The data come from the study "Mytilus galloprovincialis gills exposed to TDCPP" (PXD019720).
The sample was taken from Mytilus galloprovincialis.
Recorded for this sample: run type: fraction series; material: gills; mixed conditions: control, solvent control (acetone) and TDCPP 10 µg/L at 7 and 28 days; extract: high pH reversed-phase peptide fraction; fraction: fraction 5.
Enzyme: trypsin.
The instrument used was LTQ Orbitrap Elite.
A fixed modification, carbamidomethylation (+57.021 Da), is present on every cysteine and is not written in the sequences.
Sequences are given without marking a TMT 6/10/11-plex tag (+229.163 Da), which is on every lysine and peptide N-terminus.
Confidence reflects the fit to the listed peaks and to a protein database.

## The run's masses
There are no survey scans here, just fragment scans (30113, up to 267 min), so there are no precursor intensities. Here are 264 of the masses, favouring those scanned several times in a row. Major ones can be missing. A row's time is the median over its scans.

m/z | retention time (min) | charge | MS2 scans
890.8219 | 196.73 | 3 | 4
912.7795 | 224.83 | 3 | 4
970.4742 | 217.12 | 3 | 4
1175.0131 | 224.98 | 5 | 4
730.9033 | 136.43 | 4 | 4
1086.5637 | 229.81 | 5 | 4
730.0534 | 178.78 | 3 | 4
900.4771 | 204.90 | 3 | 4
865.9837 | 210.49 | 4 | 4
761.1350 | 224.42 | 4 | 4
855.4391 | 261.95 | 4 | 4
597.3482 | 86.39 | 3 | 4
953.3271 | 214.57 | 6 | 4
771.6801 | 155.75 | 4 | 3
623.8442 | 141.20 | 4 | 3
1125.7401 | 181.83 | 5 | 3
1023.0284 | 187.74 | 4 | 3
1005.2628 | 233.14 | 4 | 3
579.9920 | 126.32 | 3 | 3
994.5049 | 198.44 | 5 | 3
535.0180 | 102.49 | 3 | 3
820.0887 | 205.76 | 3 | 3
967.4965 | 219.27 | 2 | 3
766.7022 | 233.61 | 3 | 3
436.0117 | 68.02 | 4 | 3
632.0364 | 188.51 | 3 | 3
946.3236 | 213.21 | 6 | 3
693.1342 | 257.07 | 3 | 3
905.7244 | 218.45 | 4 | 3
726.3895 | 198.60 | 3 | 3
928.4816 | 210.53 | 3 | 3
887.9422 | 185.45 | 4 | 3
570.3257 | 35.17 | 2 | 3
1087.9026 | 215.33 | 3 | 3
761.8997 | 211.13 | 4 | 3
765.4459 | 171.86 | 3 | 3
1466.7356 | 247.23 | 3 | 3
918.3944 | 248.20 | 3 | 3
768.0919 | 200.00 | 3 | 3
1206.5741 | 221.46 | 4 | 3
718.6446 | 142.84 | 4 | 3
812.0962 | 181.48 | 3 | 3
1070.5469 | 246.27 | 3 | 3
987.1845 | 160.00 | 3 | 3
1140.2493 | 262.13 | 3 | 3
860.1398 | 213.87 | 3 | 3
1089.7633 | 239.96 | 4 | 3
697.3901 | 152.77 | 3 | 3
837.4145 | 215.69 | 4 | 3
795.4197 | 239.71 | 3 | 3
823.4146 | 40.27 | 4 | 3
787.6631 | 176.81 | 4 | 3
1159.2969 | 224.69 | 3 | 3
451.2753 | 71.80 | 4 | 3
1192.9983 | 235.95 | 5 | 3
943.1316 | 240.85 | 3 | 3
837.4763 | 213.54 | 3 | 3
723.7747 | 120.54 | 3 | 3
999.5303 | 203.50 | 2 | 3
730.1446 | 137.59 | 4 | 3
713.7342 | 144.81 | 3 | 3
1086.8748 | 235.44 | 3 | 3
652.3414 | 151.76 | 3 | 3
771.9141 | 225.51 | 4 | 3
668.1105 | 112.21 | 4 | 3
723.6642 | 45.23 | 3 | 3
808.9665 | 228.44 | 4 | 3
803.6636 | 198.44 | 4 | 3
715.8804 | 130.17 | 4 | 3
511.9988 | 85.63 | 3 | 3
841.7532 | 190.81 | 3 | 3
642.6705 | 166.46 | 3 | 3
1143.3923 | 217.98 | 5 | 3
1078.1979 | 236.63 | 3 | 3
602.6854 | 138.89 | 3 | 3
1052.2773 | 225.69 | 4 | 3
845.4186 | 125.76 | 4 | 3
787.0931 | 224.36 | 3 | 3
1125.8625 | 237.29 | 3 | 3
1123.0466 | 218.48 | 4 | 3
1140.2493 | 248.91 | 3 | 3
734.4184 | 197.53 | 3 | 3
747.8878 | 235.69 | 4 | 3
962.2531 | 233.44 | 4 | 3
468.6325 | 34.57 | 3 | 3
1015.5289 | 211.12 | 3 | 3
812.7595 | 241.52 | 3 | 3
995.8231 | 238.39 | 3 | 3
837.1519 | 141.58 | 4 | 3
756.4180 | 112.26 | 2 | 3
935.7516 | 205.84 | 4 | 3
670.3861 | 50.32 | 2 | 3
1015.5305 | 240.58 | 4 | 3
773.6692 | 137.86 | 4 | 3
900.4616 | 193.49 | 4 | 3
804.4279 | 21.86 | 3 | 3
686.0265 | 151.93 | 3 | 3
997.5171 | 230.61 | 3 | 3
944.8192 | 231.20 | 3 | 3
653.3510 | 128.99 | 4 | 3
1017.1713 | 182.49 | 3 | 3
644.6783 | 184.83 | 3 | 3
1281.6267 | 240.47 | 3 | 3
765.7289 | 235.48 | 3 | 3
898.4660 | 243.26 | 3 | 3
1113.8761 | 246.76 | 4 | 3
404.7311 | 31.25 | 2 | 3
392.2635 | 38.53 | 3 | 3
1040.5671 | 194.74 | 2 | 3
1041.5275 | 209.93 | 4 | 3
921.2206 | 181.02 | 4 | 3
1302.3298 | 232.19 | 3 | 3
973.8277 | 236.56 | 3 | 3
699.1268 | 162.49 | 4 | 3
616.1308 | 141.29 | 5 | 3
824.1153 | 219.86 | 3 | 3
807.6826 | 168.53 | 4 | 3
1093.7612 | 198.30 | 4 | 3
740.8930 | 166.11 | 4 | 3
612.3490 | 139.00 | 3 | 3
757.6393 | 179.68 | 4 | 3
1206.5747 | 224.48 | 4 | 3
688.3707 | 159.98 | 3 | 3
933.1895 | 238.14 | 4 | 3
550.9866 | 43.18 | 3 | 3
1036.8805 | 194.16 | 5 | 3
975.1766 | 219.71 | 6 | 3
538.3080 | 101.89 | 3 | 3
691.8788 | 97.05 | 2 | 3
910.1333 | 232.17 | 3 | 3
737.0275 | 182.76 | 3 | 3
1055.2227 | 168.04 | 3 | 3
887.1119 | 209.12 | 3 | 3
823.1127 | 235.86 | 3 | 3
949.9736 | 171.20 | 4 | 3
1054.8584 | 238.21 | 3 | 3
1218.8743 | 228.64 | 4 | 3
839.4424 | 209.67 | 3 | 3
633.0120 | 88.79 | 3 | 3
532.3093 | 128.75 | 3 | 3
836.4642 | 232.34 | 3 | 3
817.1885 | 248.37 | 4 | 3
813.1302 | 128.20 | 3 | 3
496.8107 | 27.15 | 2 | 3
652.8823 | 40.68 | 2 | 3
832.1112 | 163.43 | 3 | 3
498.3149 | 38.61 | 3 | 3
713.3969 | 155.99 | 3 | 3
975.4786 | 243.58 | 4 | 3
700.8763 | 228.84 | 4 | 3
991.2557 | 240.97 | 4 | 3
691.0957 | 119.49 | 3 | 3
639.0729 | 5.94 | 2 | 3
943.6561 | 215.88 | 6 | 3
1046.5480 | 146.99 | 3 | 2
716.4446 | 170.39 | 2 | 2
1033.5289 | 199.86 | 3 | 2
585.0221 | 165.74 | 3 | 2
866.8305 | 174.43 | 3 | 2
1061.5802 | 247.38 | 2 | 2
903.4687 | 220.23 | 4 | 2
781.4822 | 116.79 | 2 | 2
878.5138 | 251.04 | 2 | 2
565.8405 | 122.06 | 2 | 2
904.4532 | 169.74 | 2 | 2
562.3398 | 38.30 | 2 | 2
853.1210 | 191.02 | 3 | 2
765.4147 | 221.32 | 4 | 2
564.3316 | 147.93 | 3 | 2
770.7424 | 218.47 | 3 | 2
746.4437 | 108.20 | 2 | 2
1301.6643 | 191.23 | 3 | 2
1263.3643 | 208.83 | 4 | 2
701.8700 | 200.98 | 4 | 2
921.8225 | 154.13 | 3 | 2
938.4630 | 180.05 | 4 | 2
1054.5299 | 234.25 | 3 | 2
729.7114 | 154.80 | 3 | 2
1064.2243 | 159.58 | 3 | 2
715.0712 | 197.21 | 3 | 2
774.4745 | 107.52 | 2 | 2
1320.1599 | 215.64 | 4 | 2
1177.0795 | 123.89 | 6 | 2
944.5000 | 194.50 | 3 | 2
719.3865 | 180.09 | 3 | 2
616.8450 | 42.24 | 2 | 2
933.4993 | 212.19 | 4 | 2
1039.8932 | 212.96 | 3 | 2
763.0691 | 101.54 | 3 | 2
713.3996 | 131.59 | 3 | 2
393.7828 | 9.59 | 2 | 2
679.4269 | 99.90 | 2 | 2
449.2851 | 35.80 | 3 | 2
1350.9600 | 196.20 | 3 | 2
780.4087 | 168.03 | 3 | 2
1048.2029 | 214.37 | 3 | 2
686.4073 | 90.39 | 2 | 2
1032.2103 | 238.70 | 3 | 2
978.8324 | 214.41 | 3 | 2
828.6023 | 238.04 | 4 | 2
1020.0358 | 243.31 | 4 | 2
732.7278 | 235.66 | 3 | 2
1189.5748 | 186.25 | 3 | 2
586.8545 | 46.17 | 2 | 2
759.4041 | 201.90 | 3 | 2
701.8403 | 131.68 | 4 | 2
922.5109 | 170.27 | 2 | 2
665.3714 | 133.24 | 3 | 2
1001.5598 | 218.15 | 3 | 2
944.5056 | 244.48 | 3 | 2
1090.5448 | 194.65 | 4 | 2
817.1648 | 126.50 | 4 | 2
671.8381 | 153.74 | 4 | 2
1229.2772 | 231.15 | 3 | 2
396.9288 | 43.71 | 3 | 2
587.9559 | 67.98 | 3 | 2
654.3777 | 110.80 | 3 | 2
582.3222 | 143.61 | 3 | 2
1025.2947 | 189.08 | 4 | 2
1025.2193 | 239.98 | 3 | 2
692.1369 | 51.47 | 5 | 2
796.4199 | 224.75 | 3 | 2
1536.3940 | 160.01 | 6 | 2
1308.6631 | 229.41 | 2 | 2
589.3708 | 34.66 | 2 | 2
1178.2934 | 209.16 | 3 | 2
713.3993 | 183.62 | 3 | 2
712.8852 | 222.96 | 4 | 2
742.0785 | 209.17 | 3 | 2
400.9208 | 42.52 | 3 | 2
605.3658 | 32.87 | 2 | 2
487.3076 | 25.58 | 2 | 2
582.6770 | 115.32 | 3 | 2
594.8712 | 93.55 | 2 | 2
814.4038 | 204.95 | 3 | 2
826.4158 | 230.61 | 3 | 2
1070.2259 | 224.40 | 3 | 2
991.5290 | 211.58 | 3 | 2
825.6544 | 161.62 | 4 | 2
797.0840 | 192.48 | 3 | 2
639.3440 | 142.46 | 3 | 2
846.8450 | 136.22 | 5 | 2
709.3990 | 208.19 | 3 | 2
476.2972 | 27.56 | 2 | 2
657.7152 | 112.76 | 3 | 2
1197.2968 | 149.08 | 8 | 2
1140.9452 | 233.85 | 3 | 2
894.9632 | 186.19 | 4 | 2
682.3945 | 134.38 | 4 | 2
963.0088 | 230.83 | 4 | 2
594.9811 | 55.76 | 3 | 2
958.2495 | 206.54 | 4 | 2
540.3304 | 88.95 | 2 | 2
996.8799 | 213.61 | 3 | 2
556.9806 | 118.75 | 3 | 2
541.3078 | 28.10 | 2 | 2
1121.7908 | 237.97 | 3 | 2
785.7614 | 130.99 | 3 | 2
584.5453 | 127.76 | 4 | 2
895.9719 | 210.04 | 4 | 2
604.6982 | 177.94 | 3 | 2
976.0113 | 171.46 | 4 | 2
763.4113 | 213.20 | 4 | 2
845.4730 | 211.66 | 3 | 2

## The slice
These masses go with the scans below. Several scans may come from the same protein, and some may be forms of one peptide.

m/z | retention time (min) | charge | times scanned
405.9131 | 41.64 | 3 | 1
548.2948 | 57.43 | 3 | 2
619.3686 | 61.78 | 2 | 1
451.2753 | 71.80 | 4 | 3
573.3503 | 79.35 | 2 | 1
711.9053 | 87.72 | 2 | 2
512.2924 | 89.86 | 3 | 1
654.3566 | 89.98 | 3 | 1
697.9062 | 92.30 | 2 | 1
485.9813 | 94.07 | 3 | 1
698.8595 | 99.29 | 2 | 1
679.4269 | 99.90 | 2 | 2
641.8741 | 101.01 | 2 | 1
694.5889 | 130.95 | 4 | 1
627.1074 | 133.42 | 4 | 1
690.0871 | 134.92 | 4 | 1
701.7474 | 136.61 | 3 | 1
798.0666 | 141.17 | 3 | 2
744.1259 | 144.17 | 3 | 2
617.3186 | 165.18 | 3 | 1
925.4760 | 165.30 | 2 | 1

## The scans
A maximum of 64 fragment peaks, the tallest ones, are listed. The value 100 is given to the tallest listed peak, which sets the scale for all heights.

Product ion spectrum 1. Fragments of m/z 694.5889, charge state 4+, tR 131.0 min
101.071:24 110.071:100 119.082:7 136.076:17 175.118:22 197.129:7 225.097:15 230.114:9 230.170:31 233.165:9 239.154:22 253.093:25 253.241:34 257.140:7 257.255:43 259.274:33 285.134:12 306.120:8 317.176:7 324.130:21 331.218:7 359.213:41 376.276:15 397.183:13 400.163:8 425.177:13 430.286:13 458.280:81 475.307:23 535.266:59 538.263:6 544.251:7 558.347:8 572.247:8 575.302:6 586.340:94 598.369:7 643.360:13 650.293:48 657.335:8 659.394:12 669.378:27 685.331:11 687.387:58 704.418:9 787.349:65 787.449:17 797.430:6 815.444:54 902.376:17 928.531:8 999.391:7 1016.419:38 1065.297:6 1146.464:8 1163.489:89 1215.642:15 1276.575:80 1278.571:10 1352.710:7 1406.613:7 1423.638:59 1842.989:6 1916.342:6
Call: EVQTQLTADHFLFNDHDSCLR (high, 99%)
Source protein: Creatine kinase (MGAL_10B074657, A0A8B6CKS3)
Ion assignments: immonium Q = 101.071 | immonium H = 110.071 | y1 = 175.118 | internal DH-28 = 225.097 | internal QT = 230.114 | intact tag = 230.170 | internal DH = 253.093 | internal HF-28 = 257.140 | internal HF = 285.134 | internal ADH = 324.130 | a1 = 331.218 | b1 = 359.213 | internal DHF = 400.163 | internal TADH = 425.177 | a2 = 430.286 | b2 = 458.280 | y4 = 535.266 | a3 = 558.347 | b3 = 586.340 | y5 = 650.293 | a4 = 659.394 | b4-18 = 669.378 | b4 = 687.387 | y6 = 787.349 | a5 = 787.449 | b5-18 = 797.430 | b5 = 815.444 | y7 = 902.376 | b6 = 928.531 | y8-17 = 999.391 | y8 = 1016.419 | y9-17 = 1146.464 | y9 = 1163.489 | b9 = 1215.642 | y10 = 1276.575 | b10 = 1352.710 | y11-17 = 1406.613 | y11 = 1423.638

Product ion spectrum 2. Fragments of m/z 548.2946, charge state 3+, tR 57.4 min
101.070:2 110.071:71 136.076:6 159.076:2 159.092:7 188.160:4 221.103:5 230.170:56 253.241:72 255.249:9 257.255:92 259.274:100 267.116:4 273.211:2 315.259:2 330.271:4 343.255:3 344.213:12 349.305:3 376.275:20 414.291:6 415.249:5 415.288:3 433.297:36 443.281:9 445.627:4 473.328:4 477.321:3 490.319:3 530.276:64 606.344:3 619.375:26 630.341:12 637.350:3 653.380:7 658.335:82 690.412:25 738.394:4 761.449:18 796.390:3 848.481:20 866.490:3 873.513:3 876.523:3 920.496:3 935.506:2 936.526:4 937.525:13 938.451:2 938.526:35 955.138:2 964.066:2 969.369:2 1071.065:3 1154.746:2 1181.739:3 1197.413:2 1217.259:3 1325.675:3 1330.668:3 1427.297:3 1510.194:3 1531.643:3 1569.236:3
Call: NADQHSAAWGK (high, 99%)
Source protein: Leucine-rich melanocyte differentiation-associated protein (MGAL_10B002644, A0A8B6DJN7)
Ion assignments: immonium Q = 101.070 | immonium H = 110.071 | internal SA = 159.076 | immonium W = 159.092 | intact tag = 230.170 | b1 = 344.213 | y1 = 376.275 | b2 = 415.249 | y2-18 = 415.288 | y2 = 433.297 | b3 = 530.276 | y3 = 619.375 | a4 = 630.341 | b4 = 658.335 | y4 = 690.412 | y5 = 761.449 | y6 = 848.481

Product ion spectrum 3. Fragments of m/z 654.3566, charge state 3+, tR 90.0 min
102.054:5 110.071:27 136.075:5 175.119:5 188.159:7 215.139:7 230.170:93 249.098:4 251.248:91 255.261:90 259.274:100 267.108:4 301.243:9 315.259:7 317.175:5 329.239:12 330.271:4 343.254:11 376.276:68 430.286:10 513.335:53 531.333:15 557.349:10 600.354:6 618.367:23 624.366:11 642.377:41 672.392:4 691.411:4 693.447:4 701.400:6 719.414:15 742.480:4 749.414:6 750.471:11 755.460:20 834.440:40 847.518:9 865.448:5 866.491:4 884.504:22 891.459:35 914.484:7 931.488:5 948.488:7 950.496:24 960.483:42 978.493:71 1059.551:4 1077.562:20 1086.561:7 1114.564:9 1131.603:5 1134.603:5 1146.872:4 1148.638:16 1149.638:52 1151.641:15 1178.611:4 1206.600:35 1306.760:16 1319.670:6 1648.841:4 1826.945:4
Call: LSTSTDGSVEIEHK (high, 99%)
Source protein: Receptor-interacting serine/threonine-protein kinase 1 (MGAL_10B040088, A0A8B6D6Q9)
Ion assignments: immonium E = 102.054 | immonium H = 110.071 | intact tag = 230.170 | internal EH-18 = 249.098 | internal EH = 267.108 | a1 = 315.259 | b1 = 343.254 | y1 = 376.276 | b2 = 430.286 | y2 = 513.335 | b3 = 531.333 | b4-18 = 600.354 | b4 = 618.367 | y3-18 = 624.366 | y3 = 642.377 | b5-18 = 701.400 | b5 = 719.414 | y4 = 755.460 | b6 = 834.440 | y5-18 = 866.491 | y5 = 884.504 | b7 = 891.459 | a8 = 950.496 | b8-18 = 960.483 | b8 = 978.493 | b9-18 = 1059.551 | b9 = 1077.562 | a10 = 1178.611 | b10 = 1206.600

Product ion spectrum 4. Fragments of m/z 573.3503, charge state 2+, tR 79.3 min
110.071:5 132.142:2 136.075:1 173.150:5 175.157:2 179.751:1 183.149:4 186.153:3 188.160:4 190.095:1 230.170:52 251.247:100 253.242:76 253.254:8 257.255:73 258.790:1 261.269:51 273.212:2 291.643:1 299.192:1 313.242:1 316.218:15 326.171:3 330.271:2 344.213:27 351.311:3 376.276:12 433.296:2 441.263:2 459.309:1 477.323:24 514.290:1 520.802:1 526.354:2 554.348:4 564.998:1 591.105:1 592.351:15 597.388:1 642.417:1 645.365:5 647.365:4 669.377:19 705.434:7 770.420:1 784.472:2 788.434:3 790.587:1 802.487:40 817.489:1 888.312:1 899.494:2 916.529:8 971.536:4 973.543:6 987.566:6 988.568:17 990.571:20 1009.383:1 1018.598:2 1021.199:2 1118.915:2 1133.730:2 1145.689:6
Call: no confident match

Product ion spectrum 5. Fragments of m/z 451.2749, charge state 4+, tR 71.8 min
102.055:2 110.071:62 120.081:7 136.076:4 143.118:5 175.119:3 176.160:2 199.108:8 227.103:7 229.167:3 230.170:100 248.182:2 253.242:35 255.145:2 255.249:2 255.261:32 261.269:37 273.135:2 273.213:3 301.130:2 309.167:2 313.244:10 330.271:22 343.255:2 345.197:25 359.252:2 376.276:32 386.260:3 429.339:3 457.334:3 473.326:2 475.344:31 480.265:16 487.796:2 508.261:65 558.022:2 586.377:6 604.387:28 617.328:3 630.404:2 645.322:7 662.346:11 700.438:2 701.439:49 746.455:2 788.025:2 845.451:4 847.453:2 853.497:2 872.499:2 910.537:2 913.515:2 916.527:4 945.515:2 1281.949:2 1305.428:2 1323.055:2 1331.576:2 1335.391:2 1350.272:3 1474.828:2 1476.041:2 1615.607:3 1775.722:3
Call: DYHKVPEVK (high, 99%)
Source protein: Creatine kinase (MGAL_10B074657, A0A8B6CKS3)
Ion assignments: immonium E = 102.055 | immonium H = 110.071 | immonium Y = 136.076 | internal PE-28 = 199.108 | internal PE = 227.103 | intact tag = 230.170 | internal YH-28 = 273.135 | internal YH = 301.130 | b1 = 345.197 | y1-17 = 359.252 | y1 = 376.276 | y2-18 = 457.334 | y2 = 475.344 | a2 = 480.265 | b2 = 508.261 | y3-18 = 586.377 | y3 = 604.387 | a3 = 617.328 | b3 = 645.322 | y4 = 701.439

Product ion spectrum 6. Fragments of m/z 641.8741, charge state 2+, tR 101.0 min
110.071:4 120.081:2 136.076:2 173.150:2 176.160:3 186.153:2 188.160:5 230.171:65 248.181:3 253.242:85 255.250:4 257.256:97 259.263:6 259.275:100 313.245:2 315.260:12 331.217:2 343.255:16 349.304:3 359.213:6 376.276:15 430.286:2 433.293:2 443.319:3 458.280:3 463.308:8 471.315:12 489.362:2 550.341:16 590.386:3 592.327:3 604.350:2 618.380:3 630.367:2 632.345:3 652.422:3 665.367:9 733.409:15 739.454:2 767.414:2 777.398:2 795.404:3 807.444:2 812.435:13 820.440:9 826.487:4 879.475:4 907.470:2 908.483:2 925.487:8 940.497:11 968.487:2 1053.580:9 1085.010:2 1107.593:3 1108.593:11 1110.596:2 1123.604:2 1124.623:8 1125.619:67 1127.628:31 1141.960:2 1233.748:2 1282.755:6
Call: LQFDSSK (high, 99%)
Source protein: Nucleosome assembly protein 1-like 1 (MGAL_10B091183, A0A8B6DP34)
Ion assignments: immonium F = 120.081 | intact tag = 230.171 | a1 = 315.260 | b1 = 343.255 | y1 = 376.276 | a2 = 443.319 | y2 = 463.308 | b2 = 471.315 | y3 = 550.341 | a3 = 590.386 | b3 = 618.380 | y4 = 665.367 | b4 = 733.409 | y5-17 = 795.404 | y5 = 812.435 | b5 = 820.440 | a6 = 879.475 | b6 = 907.470 | y6 = 940.497

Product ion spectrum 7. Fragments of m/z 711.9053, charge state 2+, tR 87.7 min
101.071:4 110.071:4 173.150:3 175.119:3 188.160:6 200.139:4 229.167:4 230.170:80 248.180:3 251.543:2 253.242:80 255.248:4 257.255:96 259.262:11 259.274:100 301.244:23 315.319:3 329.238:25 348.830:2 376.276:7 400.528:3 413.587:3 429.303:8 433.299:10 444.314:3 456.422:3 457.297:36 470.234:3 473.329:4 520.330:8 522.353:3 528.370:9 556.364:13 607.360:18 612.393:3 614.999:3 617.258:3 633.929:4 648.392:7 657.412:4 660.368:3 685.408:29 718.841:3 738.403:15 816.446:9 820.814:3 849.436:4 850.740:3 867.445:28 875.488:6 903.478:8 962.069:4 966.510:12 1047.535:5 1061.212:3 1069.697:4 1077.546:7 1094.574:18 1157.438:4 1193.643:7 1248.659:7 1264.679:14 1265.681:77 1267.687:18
Call: VQVEMSSGK (high, 99%)
Source protein: Splicing factor, arginine/serine-rich 3 (MGAL_10B064556, A0A8B6HGF0)
Ion assignments: immonium Q = 101.071 | intact tag = 230.170 | a1 = 301.244 | b1 = 329.238 | y1 = 376.276 | a2 = 429.303 | y2 = 433.299 | b2 = 457.297 | y3 = 520.330 | a3 = 528.370 | b3 = 556.364 | y4 = 607.360 | a4 = 657.412 | b4 = 685.408 | y5 = 738.403 | b5 = 816.446 | y6-18 = 849.436 | y6 = 867.445 | a6 = 875.488 | b6 = 903.478 | y7 = 966.510 | b8 = 1047.535 | y8-17 = 1077.546 | y8 = 1094.574

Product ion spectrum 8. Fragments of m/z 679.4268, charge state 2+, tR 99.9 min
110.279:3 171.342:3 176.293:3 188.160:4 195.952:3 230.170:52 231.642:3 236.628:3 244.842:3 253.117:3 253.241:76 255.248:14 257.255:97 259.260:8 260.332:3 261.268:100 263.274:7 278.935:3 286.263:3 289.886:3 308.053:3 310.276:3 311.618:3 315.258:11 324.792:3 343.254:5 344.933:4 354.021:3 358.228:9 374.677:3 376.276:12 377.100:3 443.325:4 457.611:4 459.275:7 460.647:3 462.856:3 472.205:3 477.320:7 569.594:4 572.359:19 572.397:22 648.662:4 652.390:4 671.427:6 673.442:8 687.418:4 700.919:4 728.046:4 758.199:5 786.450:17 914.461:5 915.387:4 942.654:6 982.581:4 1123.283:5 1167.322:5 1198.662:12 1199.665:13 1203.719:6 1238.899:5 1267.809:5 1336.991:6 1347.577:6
Call: QTLVDPVK (medium, 70%)
Source protein: Receptor-interacting serine/threonine-protein kinase 1 (MGAL_10B040088, A0A8B6D6Q9), if the peptide is right
Ion assignments: intact tag = 230.170 | b1 = 358.228 | y1 = 376.276 | b2 = 459.275 | b3 = 572.359 | y3 = 572.397 | b4 = 671.427 | y4 = 687.418 | b5 = 786.450 | b7 = 982.581

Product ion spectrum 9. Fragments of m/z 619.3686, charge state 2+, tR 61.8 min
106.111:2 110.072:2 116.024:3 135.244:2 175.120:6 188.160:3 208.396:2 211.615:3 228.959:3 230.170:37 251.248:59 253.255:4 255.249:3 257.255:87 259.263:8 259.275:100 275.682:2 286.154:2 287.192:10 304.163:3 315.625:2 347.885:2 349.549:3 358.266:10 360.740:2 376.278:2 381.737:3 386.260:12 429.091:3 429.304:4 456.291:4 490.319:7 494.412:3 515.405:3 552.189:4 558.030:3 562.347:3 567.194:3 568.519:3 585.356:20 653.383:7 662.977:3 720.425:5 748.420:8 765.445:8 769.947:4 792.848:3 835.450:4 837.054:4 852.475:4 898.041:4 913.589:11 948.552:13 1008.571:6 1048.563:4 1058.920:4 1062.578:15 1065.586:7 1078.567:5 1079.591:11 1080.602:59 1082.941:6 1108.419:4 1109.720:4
Call: GVAQYKN (medium, 75%)
Source protein: Mitochondria-eating protein C-terminal domain-containing protein (MGAL_10B059209, A0A8B6EGV7), if the peptide is right
Ion assignments: intact tag = 230.170 | b1 = 287.192 | a2 = 358.266 | b2 = 386.260 | a3 = 429.304 | y2 = 490.319 | b4 = 585.356 | y3 = 653.383 | a5 = 720.425 | b5 = 748.420 | y5-17 = 835.450 | y5 = 852.475

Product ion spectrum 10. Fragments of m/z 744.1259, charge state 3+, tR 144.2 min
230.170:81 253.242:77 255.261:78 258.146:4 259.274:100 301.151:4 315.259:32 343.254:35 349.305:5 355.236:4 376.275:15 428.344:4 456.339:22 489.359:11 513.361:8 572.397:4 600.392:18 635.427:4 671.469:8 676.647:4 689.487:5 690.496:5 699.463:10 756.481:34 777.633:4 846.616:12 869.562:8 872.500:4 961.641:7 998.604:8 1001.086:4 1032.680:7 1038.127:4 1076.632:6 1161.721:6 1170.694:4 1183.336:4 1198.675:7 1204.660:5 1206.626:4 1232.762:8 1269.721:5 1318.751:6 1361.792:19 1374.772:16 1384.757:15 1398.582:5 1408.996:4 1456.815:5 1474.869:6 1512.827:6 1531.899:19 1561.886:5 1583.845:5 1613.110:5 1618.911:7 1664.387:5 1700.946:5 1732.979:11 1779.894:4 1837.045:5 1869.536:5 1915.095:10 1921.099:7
Call: IIGSVGIEAEADKIK (high, 99%)
Source protein: Large ribosomal subunit protein P2 (p2, B6ZCB1)
Ion assignments: intact tag = 230.170 | internal IGS = 258.146 | internal GSVG = 301.151 | a1 = 315.259 | b1 = 343.254 | y1 = 376.275 | a2 = 428.344 | b2 = 456.339 | y2 = 489.359 | b3 = 513.361 | a4 = 572.397 | b4 = 600.392 | a5 = 671.469 | b5 = 699.463 | b6 = 756.481 | y3 = 846.616 | b7 = 869.562 | y4 = 961.641 | b8 = 998.604 | y5 = 1032.680 | y6 = 1161.721 | a10 = 1170.694 | b10 = 1198.675 | y7 = 1232.762 | b11 = 1269.721 | y8 = 1361.792 | b12 = 1384.757 | y9 = 1474.869 | y10 = 1531.899

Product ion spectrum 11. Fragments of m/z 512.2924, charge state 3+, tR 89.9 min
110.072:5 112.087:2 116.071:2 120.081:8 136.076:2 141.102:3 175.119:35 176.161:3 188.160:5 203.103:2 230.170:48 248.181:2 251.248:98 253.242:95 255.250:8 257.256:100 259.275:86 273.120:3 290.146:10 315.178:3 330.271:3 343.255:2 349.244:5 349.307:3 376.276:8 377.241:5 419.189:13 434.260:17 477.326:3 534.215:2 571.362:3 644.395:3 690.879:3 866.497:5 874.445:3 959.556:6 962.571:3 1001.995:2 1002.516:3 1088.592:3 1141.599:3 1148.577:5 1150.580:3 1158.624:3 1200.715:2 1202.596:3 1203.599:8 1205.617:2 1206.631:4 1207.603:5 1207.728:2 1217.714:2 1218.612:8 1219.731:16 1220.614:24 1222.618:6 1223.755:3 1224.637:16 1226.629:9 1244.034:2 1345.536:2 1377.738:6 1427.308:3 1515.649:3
Call: FGPLKDEDR (fairly high, 90%)
Source protein: NADH dehydrogenase [ubiquinone] flavoprotein 1, mitochondrial (MGAL_10B050832, A0A8B6BFI3)
Ion assignments: immonium R-17 = 112.087 | immonium F = 120.081 | y1 = 175.119 | intact tag = 230.170 | y2-17 = 273.120 | y2 = 290.146 | a1 = 349.244 | b1 = 377.241 | y3 = 419.189 | b2 = 434.260 | y4 = 534.215 | b4 = 644.395 | y5-17 = 874.445 | y8-17 = 1141.599 | y8 = 1158.624

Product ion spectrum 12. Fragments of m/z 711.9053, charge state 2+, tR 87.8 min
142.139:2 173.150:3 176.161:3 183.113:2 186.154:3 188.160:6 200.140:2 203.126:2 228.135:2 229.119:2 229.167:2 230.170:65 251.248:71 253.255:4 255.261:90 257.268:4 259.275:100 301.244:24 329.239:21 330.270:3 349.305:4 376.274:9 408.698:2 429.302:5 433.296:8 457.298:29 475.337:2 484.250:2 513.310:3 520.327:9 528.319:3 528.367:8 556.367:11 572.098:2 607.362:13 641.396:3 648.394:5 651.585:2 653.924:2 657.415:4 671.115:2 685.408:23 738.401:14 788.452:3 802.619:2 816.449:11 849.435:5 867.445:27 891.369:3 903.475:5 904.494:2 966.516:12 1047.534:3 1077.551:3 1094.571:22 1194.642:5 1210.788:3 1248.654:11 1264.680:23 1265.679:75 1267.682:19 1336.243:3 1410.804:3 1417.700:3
Same precursor as scan 7 and at about the same time. Shared peaks include that scan's y1, y2, y3, y4, y5, y6, y7 and y8.
Call: VQVEMSSGK (high, 99%)
Source protein: Splicing factor, arginine/serine-rich 3 (MGAL_10B064556, A0A8B6HGF0)
Ion assignments: intact tag = 230.170 | a1 = 301.244 | b1 = 329.239 | y1 = 376.274 | a2 = 429.302 | y2 = 433.296 | b2 = 457.298 | y3 = 520.327 | a3 = 528.367 | b3 = 556.367 | y4 = 607.362 | a4 = 657.415 | b4 = 685.408 | y5 = 738.401 | a5 = 788.452 | b5 = 816.449 | y6-18 = 849.435 | y6 = 867.445 | b6 = 903.475 | y7 = 966.516 | b8 = 1047.534 | y8-17 = 1077.551 | y8 = 1094.571

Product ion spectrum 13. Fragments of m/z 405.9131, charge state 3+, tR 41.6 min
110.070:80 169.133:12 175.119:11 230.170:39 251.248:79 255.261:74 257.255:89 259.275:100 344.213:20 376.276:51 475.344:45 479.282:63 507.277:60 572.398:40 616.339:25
Call: GGYHPVK (fairly high, 90%)
Source protein: non-specific serine/threonine protein kinase (MGAL_10B014120, A0A8B6FHR9)
Ion assignments: immonium H = 110.070 | intact tag = 230.170 | b2 = 344.213 | y1 = 376.276 | y2 = 475.344 | a3 = 479.282 | b3 = 507.277 | y3 = 572.398

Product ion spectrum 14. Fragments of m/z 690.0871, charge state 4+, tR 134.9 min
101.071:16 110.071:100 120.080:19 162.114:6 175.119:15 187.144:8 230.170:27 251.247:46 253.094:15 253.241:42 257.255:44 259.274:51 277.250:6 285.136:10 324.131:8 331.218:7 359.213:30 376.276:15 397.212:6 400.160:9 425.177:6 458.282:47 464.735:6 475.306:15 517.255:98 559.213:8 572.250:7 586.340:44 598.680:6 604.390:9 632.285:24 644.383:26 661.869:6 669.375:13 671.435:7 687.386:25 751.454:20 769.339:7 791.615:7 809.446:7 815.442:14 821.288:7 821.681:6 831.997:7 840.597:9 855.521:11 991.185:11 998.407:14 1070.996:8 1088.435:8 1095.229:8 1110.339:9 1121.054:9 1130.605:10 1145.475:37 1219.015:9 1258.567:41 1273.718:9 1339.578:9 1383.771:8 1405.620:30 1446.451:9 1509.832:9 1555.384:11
Against scan 1, the neutral mass is about 18.01 Da lighter. Shared peaks include that scan's b1, b2, b3, b4, b5 and y1. Moved by the same mass: that scan's y4 to 517.255, y5 to 632.285, y6 to 769.339, y8 to 998.407, y9 to 1145.475.
Call: EVQTQLTADHFLFNDHDS[-18.0106]CLR (fairly high, 90%)
Source protein: Creatine kinase (MGAL_10B074657, A0A8B6CKS3)
Ion assignments: immonium Q = 101.071 | immonium H = 110.071 | immonium F = 120.080 | y1 = 175.119 | intact tag = 230.170 | internal DH = 253.094 | internal HF = 285.136 | internal ADH = 324.131 | a1 = 331.218 | b1 = 359.213 | internal DHF = 400.160 | internal TADH = 425.177 | b2 = 458.282 | y4 = 517.255 | b3 = 586.340 | y5 = 632.285 | b4-18 = 669.375 | b4 = 687.386 | y6 = 769.339 | b5 = 815.442 | y8 = 998.407 | b17^2 = 1121.054 | y9 = 1145.475 | y10 = 1258.567 | y11 = 1405.620

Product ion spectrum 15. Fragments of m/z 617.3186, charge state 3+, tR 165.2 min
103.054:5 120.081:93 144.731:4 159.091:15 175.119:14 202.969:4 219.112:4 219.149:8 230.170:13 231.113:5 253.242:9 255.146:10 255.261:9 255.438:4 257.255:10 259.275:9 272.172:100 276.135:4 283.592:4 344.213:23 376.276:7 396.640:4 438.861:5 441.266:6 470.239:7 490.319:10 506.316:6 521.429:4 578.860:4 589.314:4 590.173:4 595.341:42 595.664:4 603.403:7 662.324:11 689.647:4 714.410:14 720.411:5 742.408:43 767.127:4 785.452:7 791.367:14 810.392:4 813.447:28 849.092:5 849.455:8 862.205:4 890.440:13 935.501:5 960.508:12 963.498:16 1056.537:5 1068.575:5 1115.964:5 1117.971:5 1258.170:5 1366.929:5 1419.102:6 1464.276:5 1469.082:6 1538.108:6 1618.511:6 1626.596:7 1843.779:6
Call: NPPGFAFVEFQDPR (high, 99%)
Source protein: Splicing factor, arginine/serine-rich 3 (MGAL_10B064556, A0A8B6HGF0)
Ion assignments: immonium F = 120.081 | y1 = 175.119 | internal FA = 219.112 | intact tag = 230.170 | y2-17 = 255.146 | y2 = 272.172 | internal FQ = 276.135 | b1 = 344.213 | b2 = 441.266 | internal PPGFA = 470.239 | b4 = 595.341 | y5 = 662.324 | a5 = 714.410 | b5 = 742.408 | a6 = 785.452 | y6 = 791.367 | b6 = 813.447 | y7 = 890.440 | b7 = 960.508
Probably co-isolated: YIVDENWVINK (3+, m/z 617.69): y1 = 376.276 | y2 = 490.319 | b2 = 506.316 | y3 = 603.403 | b4 = 720.411 | b5 = 849.455 | b6 = 963.498

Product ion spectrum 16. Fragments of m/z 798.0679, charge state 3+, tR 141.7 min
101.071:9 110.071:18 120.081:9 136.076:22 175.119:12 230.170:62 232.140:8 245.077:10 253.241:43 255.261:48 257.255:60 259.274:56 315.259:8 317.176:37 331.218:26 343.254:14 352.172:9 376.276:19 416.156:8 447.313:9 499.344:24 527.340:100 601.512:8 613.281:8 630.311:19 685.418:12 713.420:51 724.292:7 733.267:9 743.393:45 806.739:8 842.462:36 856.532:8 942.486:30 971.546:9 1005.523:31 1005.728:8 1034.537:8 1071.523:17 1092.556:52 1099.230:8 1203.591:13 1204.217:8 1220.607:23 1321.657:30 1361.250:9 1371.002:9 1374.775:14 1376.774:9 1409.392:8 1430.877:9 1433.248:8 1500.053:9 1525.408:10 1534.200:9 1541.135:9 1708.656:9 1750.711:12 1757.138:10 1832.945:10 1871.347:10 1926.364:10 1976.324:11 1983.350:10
Call: TPVWNDETQSYVLNFHGR (high, 99%)
Source protein: Tubby-like protein (MGAL_10B039785, A0A8B6G6E4)
Ion assignments: immonium Q = 101.071 | immonium H = 110.071 | immonium F = 120.081 | immonium Y = 136.076 | y1 = 175.119 | intact tag = 230.170 | y2 = 232.140 | internal DE = 245.077 | b1 = 331.218 | y3-17 = 352.172 | internal WND = 416.156 | a3 = 499.344 | b3 = 527.340 | y5-17 = 613.281 | y5 = 630.311 | a4 = 685.418 | b4 = 713.420 | y6 = 743.393 | y7 = 842.462 | b6 = 942.486 | y8 = 1005.523 | b7 = 1071.523 | y9 = 1092.556 | y10-17 = 1203.591 | y10 = 1220.607 | y11 = 1321.657

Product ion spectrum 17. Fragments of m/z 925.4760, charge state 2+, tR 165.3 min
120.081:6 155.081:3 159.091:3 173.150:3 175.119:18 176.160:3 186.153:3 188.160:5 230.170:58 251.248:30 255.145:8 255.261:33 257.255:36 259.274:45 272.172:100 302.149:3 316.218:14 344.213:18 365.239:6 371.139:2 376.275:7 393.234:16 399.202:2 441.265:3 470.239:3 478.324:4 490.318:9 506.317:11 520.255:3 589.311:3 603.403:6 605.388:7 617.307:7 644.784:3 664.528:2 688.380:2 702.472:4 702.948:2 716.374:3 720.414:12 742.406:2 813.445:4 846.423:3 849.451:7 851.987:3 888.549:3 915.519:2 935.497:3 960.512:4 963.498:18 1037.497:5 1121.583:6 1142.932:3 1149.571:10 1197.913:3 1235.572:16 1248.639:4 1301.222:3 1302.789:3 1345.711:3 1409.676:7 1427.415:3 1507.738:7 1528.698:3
The same neutral mass as scan 15, at another charge and at about the same time. Recurring here: scan 15's b1, b2, b5, b6, b7, y1 and y2.
Call: NPPGFAFVEFQDPR (high, 99%)
Source protein: Splicing factor, arginine/serine-rich 3 (MGAL_10B064556, A0A8B6HGF0)
Ion assignments: immonium F = 120.081 | y1 = 175.119 | intact tag = 230.170 | y2-17 = 255.145 | y2 = 272.172 | internal PGF = 302.149 | a1 = 316.218 | b1 = 344.213 | internal PPGF = 399.202 | b2 = 441.265 | internal PPGFA = 470.239 | internal PGFAF = 520.255 | internal PPGFAF = 617.307 | b5 = 742.406 | b6 = 813.445 | b7 = 960.512 | y8 = 1037.497 | y12 = 1409.676
Probably co-isolated: YIVDENWVINK (2+, m/z 926.02): y1 = 376.275 | y2 = 490.318 | b2 = 506.317 | y3 = 603.403 | b3 = 605.388 | y4 = 702.472 | b4 = 720.414 | b5 = 849.451 | y5 = 888.549 | b6 = 963.498 | b7 = 1149.571 | b8 = 1248.639

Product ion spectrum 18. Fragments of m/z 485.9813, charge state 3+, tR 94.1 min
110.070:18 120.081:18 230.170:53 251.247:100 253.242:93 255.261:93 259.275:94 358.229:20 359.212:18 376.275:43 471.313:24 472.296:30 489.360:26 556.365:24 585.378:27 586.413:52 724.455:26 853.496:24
Call: ELLREPIK (high, 99%)
Source protein: Cilia- and flagella-associated protein 46 (MGAL_10B045638, A0A8B6CHP5)
Ion assignments: intact tag = 230.170 | y4^2 = 358.229 | b1 = 359.212 | y1 = 376.275 | b2 = 472.296 | y2 = 489.360 | b3 = 585.378 | y3 = 586.413 | b4-17 = 724.455 | b5-17 = 853.496

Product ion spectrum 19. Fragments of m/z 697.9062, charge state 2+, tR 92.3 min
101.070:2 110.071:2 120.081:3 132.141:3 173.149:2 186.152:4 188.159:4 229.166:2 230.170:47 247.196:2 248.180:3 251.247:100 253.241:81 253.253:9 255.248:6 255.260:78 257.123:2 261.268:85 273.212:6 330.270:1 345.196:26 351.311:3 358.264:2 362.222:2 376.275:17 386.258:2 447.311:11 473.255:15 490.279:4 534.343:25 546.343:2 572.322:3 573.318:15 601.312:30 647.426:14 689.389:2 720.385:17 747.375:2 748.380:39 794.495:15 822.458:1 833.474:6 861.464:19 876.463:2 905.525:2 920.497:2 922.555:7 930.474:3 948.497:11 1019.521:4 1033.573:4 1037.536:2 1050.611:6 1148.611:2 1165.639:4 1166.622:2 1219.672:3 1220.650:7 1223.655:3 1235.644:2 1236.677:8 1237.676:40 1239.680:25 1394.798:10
Call: DQQFISAK (high, 99%)
Source protein: Radial spoke head protein 4A (MGAL_10B056313, A0A8B6FT60)
Ion assignments: immonium Q = 101.070 | immonium F = 120.081 | intact tag = 230.170 | b1 = 345.196 | y1-18 = 358.264 | y1 = 376.275 | y2 = 447.311 | b2 = 473.255 | y3 = 534.343 | a3 = 573.318 | b3 = 601.312 | y4 = 647.426 | parent-17^2 = 689.389 | a4 = 720.385 | b4 = 748.380 | y5 = 794.495 | a5 = 833.474 | b5 = 861.464 | y6-17 = 905.525 | a6 = 920.497 | y6 = 922.555 | b6 = 948.497 | y7 = 1050.611 | parent = 1394.798

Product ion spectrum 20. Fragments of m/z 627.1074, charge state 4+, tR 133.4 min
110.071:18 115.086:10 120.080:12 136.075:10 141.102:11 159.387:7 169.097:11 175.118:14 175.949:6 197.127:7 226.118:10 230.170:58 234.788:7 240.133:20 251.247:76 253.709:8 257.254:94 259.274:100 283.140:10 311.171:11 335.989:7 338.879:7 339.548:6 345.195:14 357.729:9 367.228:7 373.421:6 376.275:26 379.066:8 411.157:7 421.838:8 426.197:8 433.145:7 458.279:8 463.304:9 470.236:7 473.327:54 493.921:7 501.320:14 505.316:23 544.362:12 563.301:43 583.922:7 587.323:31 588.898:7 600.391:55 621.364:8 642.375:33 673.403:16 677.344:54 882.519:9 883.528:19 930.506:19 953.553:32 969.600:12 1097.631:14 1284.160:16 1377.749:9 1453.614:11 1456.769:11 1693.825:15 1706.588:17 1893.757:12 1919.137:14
Call: LASVPAGGAVAAAPAAADAAEAPK (fairly high, 90%)
Source protein: Large ribosomal subunit protein P2 (p2, B6ZCB1)
Ion assignments: internal PAG = 226.118 | intact tag = 230.170 | internal AAP = 240.133 | internal PAGG = 283.140 | internal AAAP = 311.171 | y1 = 376.275 | internal PAAAD = 426.197 | y2 = 473.327 | b3 = 501.320 | y3 = 544.362 | y10-18^2 = 563.301 | b4 = 600.391 | y4 = 673.403 | b8 = 882.519 | y7 = 930.506 | b9 = 953.553

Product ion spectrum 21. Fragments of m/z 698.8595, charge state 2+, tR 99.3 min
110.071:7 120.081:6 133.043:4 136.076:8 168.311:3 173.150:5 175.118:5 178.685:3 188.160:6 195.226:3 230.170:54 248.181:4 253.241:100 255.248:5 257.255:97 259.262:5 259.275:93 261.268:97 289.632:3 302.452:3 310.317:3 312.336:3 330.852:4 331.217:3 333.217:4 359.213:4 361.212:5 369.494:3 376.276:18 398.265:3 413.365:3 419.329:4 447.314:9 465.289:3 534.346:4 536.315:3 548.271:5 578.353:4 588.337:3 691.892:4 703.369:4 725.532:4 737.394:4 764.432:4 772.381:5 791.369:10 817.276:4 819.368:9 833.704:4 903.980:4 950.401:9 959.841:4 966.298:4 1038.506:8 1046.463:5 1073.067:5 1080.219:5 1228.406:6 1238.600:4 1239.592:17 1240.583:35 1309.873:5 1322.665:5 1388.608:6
Call: EGCGWMAK (fairly high, 90%)
Source protein: NADH dehydrogenase [ubiquinone] flavoprotein 1, mitochondrial (MGAL_10B050832, A0A8B6BFI3)
Ion assignments: immonium C(cam) = 133.043 | intact tag = 230.170 | a1 = 331.217 | b1 = 359.213 | y1 = 376.276 | y2 = 447.314 | a3 = 548.271 | y3 = 578.353 | y4 = 764.432 | a5 = 791.369 | b5 = 819.368 | b6 = 950.401 | y7 = 1038.506

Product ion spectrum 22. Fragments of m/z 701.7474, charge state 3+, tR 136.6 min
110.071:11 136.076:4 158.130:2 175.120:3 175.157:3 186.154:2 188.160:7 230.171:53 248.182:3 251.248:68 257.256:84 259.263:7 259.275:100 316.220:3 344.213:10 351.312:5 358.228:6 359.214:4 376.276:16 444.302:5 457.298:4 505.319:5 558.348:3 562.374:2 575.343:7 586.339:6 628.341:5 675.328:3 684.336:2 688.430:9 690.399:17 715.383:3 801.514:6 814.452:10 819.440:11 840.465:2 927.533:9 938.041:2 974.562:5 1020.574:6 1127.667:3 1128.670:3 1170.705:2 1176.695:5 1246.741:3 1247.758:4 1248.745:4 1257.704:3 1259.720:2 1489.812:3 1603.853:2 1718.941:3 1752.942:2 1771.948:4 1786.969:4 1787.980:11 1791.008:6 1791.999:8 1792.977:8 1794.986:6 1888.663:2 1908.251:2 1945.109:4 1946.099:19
Call: NLEDLIKEGQEK (high, 99%)
Source protein: Large ribosomal subunit protein P2 (p2, B6ZCB1)
Ion assignments: intact tag = 230.171 | a1 = 316.220 | b1 = 344.213 | y1 = 376.276 | b2 = 457.298 | y2 = 505.319 | a3 = 558.348 | b3 = 586.339 | b4-17 = 684.336 | y4 = 690.399 | b5 = 814.452 | y5 = 819.440 | b6 = 927.533 | y6 = 1176.695

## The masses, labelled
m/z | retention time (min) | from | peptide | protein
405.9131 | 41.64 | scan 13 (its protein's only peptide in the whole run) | GGYHPVK | non-specific serine/threonine protein kinase (A0A8B6FHR9) (rests on one peptide)
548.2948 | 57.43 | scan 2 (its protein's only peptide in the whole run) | NADQHSAAWGK | Leucine-rich melanocyte differentiation-associated protein (A0A8B6DJN7) (rests on one peptide)
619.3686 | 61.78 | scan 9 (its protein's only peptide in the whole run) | GVAQYKN (uncertain) | Mitochondria-eating protein C-terminal domain-containing protein (A0A8B6EGV7), if the peptide is right (rests on one peptide)
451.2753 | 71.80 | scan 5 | DYHKVPEVK | Creatine kinase (A0A8B6CKS3)
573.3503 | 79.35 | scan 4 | unknown | -
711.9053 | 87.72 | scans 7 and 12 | VQVEMSSGK | Splicing factor, arginine/serine-rich 3 (A0A8B6HGF0)
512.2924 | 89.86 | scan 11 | FGPLKDEDR | NADH dehydrogenase [ubiquinone] flavoprotein 1, mitochondrial (A0A8B6BFI3)
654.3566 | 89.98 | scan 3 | LSTSTDGSVEIEHK | Receptor-interacting serine/threonine-protein kinase 1 (A0A8B6D6Q9)
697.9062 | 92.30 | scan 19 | DQQFISAK | Radial spoke head protein 4A (A0A8B6FT60)
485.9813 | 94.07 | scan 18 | ELLREPIK | Cilia- and flagella-associated protein 46 (A0A8B6CHP5)
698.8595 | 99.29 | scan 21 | EGCGWMAK | NADH dehydrogenase [ubiquinone] flavoprotein 1, mitochondrial (A0A8B6BFI3)
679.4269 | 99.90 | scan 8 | QTLVDPVK (uncertain) | Receptor-interacting serine/threonine-protein kinase 1 (A0A8B6D6Q9), if the peptide is right
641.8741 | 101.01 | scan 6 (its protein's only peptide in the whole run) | LQFDSSK | Nucleosome assembly protein 1-like 1 (A0A8B6DP34) (rests on one peptide)
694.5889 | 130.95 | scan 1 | EVQTQLTADHFLFNDHDSCLR | Creatine kinase (A0A8B6CKS3)
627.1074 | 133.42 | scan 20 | LASVPAGGAVAAAPAAADAAEAPK | Large ribosomal subunit protein P2 (B6ZCB1)
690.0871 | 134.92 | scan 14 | EVQTQLTADHFLFNDHDS[-18.0106]CLR | Creatine kinase (A0A8B6CKS3)
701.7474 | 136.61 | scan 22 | NLEDLIKEGQEK | Large ribosomal subunit protein P2 (B6ZCB1)
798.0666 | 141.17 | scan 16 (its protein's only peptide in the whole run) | TPVWNDETQSYVLNFHGR | Tubby-like protein (A0A8B6G6E4) (rests on one peptide)
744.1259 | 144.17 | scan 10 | IIGSVGIEAEADKIK | Large ribosomal subunit protein P2 (B6ZCB1)
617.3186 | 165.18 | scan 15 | NPPGFAFVEFQDPR | Splicing factor, arginine/serine-rich 3 (A0A8B6HGF0)
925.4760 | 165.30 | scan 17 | NPPGFAFVEFQDPR | Splicing factor, arginine/serine-rich 3 (A0A8B6HGF0)

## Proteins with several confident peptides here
- Scans 1, 5 and 14: 2 peptides of Creatine kinase (MGAL_10B074657, A0A8B6CKS3). These scans cover residues 81-89 and 169-189 of its 593 residues.
- Scans 7, 12, 15 and 17: 2 peptides of Splicing factor, arginine/serine-rich 3 (MGAL_10B064556, A0A8B6HGF0). These scans cover residues 147-160 and 179-187 of its 270 residues.
- Scans 10, 20 and 22: 3 peptides of Large ribosomal subunit protein P2 (p2, B6ZCB1). These scans cover residues 26-40 and 50-85 of its 112 residues.
- Scans 11 and 21: 2 peptides of NADH dehydrogenase [ubiquinone] flavoprotein 1, mitochondrial (MGAL_10B050832, A0A8B6BFI3). These scans cover residues 37-45 and 392-399 of its 468 residues.